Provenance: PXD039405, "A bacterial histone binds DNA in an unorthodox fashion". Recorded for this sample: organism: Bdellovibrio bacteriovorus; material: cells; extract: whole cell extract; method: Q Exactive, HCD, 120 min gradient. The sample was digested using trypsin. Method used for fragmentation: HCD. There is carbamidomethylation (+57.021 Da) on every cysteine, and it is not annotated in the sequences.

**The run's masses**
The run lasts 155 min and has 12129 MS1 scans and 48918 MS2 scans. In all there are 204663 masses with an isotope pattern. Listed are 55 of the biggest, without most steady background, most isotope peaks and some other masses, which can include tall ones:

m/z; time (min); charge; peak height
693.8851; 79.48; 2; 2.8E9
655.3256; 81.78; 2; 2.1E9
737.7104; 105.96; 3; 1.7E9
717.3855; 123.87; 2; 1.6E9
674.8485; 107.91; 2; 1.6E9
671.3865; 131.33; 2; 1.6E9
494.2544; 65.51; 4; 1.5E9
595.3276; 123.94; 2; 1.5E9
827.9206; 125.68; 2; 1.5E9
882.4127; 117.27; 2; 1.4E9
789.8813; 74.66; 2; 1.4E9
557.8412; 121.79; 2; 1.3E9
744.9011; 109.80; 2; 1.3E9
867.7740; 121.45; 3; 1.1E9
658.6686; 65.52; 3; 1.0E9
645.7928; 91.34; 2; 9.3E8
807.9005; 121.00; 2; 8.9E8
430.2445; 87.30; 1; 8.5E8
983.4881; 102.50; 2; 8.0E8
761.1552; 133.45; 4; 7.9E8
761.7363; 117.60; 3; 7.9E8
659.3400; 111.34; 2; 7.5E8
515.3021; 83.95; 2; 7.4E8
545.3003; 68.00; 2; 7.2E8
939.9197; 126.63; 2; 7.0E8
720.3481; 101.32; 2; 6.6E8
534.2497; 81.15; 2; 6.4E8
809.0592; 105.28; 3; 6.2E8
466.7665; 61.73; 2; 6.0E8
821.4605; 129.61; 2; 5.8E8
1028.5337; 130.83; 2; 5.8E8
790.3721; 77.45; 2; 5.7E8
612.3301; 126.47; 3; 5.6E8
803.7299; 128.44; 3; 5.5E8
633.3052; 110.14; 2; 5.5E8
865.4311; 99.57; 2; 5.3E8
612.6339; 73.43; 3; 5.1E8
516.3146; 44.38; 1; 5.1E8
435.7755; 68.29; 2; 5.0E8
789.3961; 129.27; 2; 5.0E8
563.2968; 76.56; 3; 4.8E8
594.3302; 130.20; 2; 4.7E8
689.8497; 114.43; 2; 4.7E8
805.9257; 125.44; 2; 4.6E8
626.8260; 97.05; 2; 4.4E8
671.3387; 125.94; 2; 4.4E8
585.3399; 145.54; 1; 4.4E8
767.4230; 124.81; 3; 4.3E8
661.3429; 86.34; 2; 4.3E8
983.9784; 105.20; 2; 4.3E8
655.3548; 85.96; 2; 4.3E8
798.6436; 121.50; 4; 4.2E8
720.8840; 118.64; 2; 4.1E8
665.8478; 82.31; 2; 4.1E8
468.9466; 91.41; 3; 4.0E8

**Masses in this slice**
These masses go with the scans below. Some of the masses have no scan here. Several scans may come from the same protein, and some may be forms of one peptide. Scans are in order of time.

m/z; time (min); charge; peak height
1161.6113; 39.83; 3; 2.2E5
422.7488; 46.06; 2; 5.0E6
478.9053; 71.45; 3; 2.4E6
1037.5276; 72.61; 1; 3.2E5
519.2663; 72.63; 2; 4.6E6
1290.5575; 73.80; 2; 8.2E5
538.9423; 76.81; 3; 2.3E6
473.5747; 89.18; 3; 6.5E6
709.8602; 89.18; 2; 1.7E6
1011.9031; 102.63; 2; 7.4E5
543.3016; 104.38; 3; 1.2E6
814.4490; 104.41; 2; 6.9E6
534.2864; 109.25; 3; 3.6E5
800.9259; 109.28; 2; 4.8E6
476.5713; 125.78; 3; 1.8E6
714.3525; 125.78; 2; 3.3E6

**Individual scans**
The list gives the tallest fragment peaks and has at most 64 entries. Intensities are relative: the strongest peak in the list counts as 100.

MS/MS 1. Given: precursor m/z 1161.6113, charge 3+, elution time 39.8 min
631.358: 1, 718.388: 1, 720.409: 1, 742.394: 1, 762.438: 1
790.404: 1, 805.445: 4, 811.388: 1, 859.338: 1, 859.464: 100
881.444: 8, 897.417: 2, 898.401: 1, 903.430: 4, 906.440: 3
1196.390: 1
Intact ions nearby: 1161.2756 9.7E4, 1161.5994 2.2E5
Suggested sequence: none found

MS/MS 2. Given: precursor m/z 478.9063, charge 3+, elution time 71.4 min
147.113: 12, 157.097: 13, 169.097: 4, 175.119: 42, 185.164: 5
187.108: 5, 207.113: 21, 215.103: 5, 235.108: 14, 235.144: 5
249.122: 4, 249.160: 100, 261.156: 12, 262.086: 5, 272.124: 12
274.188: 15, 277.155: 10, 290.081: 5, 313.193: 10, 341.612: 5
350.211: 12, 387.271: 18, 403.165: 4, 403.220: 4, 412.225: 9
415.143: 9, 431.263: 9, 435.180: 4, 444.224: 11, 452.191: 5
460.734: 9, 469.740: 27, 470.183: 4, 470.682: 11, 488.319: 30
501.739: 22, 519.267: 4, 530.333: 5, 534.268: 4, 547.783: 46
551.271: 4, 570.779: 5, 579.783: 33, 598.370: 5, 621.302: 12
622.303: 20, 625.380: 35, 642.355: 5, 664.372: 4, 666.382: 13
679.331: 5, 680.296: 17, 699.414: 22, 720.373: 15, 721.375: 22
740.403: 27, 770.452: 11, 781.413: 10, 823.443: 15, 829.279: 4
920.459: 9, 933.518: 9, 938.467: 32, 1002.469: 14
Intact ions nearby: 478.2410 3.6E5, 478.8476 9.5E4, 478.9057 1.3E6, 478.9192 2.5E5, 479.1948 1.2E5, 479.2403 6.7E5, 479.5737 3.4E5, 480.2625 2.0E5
Suggested sequence: YIGVDM[+15.9949]DHTLVR (confidence 99%)
Source protein: 5'-nucleotidase (Bd3551, Q6MHJ1)
Assigned peaks: y1 (175.12), y2 (274.19), y3 (387.27), y4 (488.32), y5 (625.38), y5^2+ (313.19), y6 (740.40), y7^2+ (444.22), y8 (1002.47), y8^2+ (501.74), y9^2+ (551.27), y10^2+ (579.78), b2 (277.16), y7-CH4SO (823.44), y7-CH4SO^2+ (412.23), y8-CH4SO (938.47), y8-CH4SO^2+ (469.74), y10-CH4SO^2+ (547.78), y10-H2O^2+ (570.78), a2 (249.16), int(GV) (157.10), int(VD-CO) (187.11), int(VD) (215.10), int(GVD) (272.12)

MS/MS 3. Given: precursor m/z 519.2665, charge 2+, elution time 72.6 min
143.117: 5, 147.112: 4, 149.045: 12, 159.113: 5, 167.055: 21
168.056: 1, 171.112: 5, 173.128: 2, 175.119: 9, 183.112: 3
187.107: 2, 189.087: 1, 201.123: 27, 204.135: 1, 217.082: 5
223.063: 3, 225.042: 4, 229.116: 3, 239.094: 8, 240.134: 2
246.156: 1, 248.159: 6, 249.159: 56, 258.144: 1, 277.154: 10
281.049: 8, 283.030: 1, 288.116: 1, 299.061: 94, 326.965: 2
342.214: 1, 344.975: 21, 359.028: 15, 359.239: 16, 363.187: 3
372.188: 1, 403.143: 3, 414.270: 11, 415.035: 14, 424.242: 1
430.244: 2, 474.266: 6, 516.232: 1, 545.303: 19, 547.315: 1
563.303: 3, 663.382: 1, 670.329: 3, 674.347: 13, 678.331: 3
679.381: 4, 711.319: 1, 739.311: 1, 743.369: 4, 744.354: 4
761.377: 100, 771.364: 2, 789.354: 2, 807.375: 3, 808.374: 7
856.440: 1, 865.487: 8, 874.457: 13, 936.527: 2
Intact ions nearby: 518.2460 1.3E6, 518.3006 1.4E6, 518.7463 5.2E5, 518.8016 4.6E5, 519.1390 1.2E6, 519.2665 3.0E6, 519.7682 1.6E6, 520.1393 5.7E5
Suggested sequence: YLSEADLAR (confidence 99%)
Source protein: TPM domain-containing protein (Bd1209, Q6MNN5)
Assigned peaks: y1 (175.12), y2 (246.16), y3 (359.24), y4 (474.27), y5 (545.30), y6 (674.35), y7 (761.38), y8 (874.46), b2 (277.15), y3-NH3 (342.21), y7-H2O (743.37), y7-NH3 (744.35), y7-H2O^2+ (372.19), a2 (249.16), int(LS-CO) (173.13), int(LS-H2O) (183.11), int(SE-CO) (189.09), int(LS) (201.12), int(SE) (217.08), int(SEA) (288.12), int(SEAD) (403.14)
Further peaks fit a co-eluting peptide: DLEDSIDTK [z=2] - y1 (147.11), b2 (229.12), y2 (248.16), y3 (363.19), y5 (563.30), y6 (678.33), y7 (807.38)

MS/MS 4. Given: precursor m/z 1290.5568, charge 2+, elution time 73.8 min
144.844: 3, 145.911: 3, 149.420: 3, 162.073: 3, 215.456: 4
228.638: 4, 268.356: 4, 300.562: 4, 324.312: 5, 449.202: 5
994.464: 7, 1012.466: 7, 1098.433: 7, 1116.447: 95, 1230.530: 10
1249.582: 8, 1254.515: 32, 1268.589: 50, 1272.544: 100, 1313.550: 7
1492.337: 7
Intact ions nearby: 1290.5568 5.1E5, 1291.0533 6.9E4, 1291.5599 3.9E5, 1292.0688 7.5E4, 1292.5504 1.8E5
Suggested sequence: unidentified

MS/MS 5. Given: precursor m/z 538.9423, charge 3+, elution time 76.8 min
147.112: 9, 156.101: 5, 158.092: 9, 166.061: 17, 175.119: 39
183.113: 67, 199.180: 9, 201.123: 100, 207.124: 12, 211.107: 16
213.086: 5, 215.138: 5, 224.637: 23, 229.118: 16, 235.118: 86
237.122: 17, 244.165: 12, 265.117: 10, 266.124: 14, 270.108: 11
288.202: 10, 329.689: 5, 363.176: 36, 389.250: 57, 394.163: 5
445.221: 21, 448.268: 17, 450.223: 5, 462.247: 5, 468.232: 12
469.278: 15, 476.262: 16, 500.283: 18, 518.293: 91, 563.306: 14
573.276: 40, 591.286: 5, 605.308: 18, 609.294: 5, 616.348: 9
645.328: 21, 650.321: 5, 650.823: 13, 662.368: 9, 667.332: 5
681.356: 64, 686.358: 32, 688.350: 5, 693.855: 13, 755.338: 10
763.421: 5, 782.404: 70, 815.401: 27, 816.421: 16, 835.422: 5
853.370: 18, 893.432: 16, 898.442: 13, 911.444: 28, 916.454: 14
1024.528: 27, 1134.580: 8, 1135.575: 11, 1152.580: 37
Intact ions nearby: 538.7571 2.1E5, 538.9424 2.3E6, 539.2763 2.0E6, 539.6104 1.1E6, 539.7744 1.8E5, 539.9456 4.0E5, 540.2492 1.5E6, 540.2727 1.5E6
Suggested sequence: EVPHQIETYETLR (confidence 99%)
Source protein: TPR-domain containing protein (Bd0126, Q6MRG0)
Assigned peaks: y1 (175.12), y2 (288.20), y3 (389.25), y4 (518.29), y5 (681.36), y6 (782.40), y7 (911.44), y8 (1024.53), y9 (1152.58), y10^2+ (645.33), y11^2+ (693.86), b2 (229.12), b5 (591.29), y1-NH3 (158.09), y4-H2O (500.28), y7-H2O (893.43), y9-H2O (1134.58), b2-H2O (211.11), b4-H2O (445.22), b5-H2O (573.28), b6-H2O (686.36), b7-H2O (815.40), b8-H2O (916.45), a2 (201.12), int(PH-CO) (207.12), int(TL) (215.14), int(PH) (235.12), int(TY-CO) (237.12), int(TY) (265.12), int(HQ) (266.12), int(PHQ) (363.18), int(ETY) (394.16), int(VPHQ) (462.25), int(PHQI) (476.26), y9-H2O isotope (1135.58)

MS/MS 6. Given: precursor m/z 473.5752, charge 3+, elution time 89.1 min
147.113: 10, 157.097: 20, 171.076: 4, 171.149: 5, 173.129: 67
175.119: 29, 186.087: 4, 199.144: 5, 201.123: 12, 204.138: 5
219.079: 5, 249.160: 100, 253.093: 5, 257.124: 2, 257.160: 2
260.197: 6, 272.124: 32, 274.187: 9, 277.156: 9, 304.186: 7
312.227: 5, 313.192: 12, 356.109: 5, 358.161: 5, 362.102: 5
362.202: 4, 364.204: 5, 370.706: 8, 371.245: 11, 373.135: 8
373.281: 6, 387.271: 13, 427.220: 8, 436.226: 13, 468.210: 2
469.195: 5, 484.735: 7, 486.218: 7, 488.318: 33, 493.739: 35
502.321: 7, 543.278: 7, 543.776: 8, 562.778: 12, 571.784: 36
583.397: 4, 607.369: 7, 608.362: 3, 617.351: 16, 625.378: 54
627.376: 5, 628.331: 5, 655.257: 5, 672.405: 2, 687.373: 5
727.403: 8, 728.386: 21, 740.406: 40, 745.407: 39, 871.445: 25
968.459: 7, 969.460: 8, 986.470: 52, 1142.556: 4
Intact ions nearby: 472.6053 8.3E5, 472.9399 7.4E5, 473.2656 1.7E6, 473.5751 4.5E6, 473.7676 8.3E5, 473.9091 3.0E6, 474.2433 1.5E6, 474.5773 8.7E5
Compared with scan 2, the neutral mass is about 15.99 Da lighter. Recurring here: that scan's b2, y1, y2, y3, y4, y5, y5^2+ and y6. Moved by the same mass, divided by the ion's charge: scan 2's y7^2+ to 436.23, y8 to 986.47, y8^2+ to 493.74, y9^2+ to 543.28, y10^2+ to 571.78.
Suggested sequence: YIGVDMDHTLVR (confidence 99%)
Source protein: 5'-nucleotidase (Bd3551, Q6MHJ1)
Assigned peaks: y1 (175.12), y2 (274.19), y3 (387.27), y4 (488.32), y5 (625.38), y5^2+ (313.19), y6 (740.41), y6^2+ (370.71), y7 (871.45), y7^2+ (436.23), y8 (986.47), y8^2+ (493.74), y9^2+ (543.28), y10 (1142.56), y10^2+ (571.78), y11^2+ (628.33), b2 (277.16), y2-NH3 (257.16), y5-H2O (607.37), y5-H2O^2+ (304.19), y7-H2O^2+ (427.22), y8-H2O (968.46), y8-H2O^2+ (484.74), y10-H2O^2+ (562.78), a2 (249.16), int(GV) (157.10), int(DH) (253.09), int(GVD) (272.12), int(DMD) (362.10), y9^2+ isotope (543.78), y8-H2O isotope (969.46)

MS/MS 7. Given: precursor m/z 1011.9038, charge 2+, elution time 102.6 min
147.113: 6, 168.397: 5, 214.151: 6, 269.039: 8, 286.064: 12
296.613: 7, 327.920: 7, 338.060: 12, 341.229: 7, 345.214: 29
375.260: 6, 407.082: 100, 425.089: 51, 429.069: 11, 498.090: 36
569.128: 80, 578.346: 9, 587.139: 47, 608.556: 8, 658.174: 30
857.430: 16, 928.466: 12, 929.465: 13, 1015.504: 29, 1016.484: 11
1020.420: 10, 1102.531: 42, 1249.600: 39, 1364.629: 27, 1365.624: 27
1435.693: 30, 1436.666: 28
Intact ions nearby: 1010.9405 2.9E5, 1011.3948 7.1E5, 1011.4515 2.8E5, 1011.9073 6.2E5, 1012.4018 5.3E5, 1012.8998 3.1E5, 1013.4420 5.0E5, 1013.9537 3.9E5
Suggested sequence: unassigned

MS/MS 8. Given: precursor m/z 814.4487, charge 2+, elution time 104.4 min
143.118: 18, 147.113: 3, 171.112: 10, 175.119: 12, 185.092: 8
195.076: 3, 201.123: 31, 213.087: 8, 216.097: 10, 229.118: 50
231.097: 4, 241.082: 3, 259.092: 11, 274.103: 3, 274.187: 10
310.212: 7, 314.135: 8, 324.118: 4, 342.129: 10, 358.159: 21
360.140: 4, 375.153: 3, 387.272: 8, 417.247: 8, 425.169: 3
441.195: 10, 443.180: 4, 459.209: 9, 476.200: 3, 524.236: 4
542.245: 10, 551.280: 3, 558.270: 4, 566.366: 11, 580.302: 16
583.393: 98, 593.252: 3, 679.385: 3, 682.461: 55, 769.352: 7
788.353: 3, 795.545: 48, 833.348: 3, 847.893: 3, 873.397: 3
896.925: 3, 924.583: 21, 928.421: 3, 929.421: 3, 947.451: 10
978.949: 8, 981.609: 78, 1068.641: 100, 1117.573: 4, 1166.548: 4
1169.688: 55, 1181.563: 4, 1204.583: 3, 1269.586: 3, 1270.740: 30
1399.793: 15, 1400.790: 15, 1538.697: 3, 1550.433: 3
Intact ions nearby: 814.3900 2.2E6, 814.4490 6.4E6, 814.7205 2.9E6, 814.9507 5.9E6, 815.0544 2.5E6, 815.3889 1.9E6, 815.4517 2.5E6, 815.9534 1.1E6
Suggested sequence: VEETTSGEIVPVIVR (confidence 99%)
Source protein: TPM domain-containing protein (Bd1209, Q6MNN5)
Assigned peaks: y1 (175.12), y2 (274.19), y3 (387.27), y5 (583.39), y6 (682.46), y7 (795.55), y8 (924.58), y9 (981.61), y10 (1068.64), y11 (1169.69), y12 (1270.74), b2 (229.12), b3 (358.16), b4 (459.21), b8 (833.35), y5-NH3 (566.37), b4-H2O (441.20), b5-H2O (542.25), b9-H2O (928.42), a2 (201.12), int(ET-H2O) (213.09), int(ET) (231.10), int(EE-H2O) (241.08), int(EE) (259.09), int(SGE) (274.10), int(IVP) (310.21), int(EET-H2O) (342.13), int(EET) (360.14), int(TSGE) (375.15), b9-H2O isotope (929.42)

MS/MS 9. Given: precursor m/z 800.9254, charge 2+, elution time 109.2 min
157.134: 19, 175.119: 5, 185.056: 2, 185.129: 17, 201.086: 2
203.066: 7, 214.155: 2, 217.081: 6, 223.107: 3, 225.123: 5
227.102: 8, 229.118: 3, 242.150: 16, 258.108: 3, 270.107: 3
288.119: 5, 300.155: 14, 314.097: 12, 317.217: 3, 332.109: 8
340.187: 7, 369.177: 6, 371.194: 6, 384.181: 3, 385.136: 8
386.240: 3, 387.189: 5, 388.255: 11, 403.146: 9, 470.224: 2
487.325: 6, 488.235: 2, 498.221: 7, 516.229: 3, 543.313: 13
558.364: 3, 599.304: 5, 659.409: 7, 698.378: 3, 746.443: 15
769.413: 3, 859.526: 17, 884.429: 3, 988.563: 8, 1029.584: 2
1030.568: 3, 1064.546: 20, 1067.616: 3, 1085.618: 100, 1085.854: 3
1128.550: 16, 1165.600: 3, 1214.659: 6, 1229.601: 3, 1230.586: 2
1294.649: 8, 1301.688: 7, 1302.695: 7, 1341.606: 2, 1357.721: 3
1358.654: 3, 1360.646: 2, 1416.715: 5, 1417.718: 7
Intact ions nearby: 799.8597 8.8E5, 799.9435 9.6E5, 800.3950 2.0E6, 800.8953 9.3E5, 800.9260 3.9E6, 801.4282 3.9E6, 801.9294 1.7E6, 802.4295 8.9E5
Suggested sequence: ALDSEPELSTAVAGLK (confidence 99%)
Source protein: TPR-domain containing protein (Bd0126, Q6MRG0)
Assigned peaks: y3 (317.22), y4 (388.26), y5 (487.33), y6 (558.36), y7 (659.41), y8 (746.44), y9 (859.53), y10 (988.56), y11 (1085.62), y11^2+ (543.31), y12 (1214.66), y13 (1301.69), y14 (1416.72), b2 (185.13), b3 (300.16), b4 (387.19), b5 (516.23), y11-H2O (1067.62), b4-H2O (369.18), b5-H2O (498.22), a2 (157.13), a5 (488.24), int(DS-H2O) (185.06), int(DS) (203.07), int(SE) (217.08), int(EP) (227.10), int(LD) (229.12), int(DSE-H2O) (314.10), int(DSE) (332.11), int(PEL) (340.19), int(PELSTA) (599.30), y13 isotope (1302.70), y14 isotope (1417.72)
Further peaks fit a co-eluting peptide: LQETPFGQLTYM[+15.9949]R [z=2] - y1 (175.12), b2 (242.15), b3 (371.19), y7 (884.43), y9 (1128.55), y10 (1229.60)

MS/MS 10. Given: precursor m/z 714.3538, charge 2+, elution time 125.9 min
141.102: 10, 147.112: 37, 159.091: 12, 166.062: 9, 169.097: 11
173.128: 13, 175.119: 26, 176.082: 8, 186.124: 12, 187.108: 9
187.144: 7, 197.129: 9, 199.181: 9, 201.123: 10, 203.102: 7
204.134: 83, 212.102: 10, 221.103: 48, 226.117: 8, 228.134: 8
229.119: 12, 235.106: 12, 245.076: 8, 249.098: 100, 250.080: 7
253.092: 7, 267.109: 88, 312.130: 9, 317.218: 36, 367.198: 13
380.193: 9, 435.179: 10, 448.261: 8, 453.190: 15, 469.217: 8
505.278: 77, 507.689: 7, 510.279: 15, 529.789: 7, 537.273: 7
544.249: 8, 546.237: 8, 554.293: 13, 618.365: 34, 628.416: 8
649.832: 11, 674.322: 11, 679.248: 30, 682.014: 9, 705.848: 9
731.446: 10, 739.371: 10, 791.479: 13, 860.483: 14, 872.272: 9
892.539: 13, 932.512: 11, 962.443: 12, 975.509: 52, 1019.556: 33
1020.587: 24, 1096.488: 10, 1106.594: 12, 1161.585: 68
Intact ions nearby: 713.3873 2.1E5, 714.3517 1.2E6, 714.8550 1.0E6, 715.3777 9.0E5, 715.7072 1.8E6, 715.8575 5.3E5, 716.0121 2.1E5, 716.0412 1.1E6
Suggested sequence: EHWDEILGMLGK (confidence 99%)
Source protein: TPM domain-containing protein (Bd1209, Q6MNN5)
Assigned peaks: y1 (147.11), y2 (204.13), y3 (317.22), y4 (448.26), y5 (505.28), y6 (618.37), y7 (731.45), y8 (860.48), y9 (975.51), y10 (1161.59), y11^2+ (649.83), b2 (267.11), b3 (453.19), y2-H2O (186.12), y2-NH3 (187.11), b2-H2O (249.10), b3-H2O (435.18), b5-H2O (679.25), b8-H2O (962.44), parent-NH3^2+ (705.85), int(DE) (245.08), imm(W) (159.09)

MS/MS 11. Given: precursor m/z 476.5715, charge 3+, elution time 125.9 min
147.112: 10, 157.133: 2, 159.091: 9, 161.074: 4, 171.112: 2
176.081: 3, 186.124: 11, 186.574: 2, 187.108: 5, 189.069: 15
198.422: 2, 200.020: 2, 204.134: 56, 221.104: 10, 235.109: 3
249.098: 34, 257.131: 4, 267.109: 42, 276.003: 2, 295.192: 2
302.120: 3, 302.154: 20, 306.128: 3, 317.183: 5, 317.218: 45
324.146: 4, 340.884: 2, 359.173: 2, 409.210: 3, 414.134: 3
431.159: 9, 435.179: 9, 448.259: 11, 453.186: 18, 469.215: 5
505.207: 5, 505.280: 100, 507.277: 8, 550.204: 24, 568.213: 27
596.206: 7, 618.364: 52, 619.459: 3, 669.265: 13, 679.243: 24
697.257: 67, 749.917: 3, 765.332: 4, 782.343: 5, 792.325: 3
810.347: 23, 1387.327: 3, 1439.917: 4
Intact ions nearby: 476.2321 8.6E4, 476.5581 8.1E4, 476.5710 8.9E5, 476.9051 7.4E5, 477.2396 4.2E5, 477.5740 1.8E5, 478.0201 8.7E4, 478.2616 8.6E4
Same neutral mass as scan 10, at another charge and at about the same time. Shared peaks include scan 10's b2, b3, y1, y2, y3, y4, y5 and y6.
Suggested sequence: EHWDEILGMLGK (confidence 99%)
Source protein: TPM domain-containing protein (Bd1209, Q6MNN5)
Assigned peaks: y1 (147.11), y2 (204.13), y3 (317.22), y4 (448.26), y5 (505.28), y6 (618.36), b2 (267.11), b3 (453.19), b4 (568.21), b5 (697.26), b6 (810.35), y2-H2O (186.12), y2-NH3 (187.11), b2-H2O (249.10), b3-H2O (435.18), b4-H2O (550.20), b5-H2O (679.24), b6-H2O (792.33), a5 (669.27), a6 (782.34), int(GM-CO) (161.07), int(LG) (171.11), int(GM) (189.07), int(LGM) (302.15), int(HW) (324.15), int(GMLG) (359.17), int(WDE) (431.16), imm(W) (159.09)

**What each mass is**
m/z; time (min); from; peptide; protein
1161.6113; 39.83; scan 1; unassigned; -
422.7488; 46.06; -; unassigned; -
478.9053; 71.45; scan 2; YIGVDM[+15.9949]DHTLVR; 5'-nucleotidase (Q6MHJ1)
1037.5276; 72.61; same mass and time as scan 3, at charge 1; YLSEADLAR; TPM domain-containing protein (Q6MNN5)
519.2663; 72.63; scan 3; YLSEADLAR; TPM domain-containing protein (Q6MNN5)
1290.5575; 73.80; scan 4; unassigned; -
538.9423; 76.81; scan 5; EVPHQIETYETLR; TPR-domain containing protein (Q6MRG0)
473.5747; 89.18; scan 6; YIGVDMDHTLVR; 5'-nucleotidase (Q6MHJ1)
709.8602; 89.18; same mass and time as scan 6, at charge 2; YIGVDMDHTLVR; 5'-nucleotidase (Q6MHJ1)
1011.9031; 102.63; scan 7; unassigned; -
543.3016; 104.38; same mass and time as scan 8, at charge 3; VEETTSGEIVPVIVR; TPM domain-containing protein (Q6MNN5)
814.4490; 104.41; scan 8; VEETTSGEIVPVIVR; TPM domain-containing protein (Q6MNN5)
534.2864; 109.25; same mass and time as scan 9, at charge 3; ALDSEPELSTAVAGLK; TPR-domain containing protein (Q6MRG0)
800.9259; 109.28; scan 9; ALDSEPELSTAVAGLK; TPR-domain containing protein (Q6MRG0)
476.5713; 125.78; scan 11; EHWDEILGMLGK; TPM domain-containing protein (Q6MNN5)
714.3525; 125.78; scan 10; EHWDEILGMLGK; TPM domain-containing protein (Q6MNN5)

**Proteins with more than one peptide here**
- Scans 3, 8, 10 and 11: 3 peptides of TPM domain-containing protein (Bd1209, Q6MNN5). These scans cover residues 7-15, 23-37 and 159-170 of its 215 residues.
- Scans 5 and 9: 2 peptides of TPR-domain containing protein (Bd0126, Q6MRG0). These scans cover residues 90-105 and 115-127 of its 264 residues.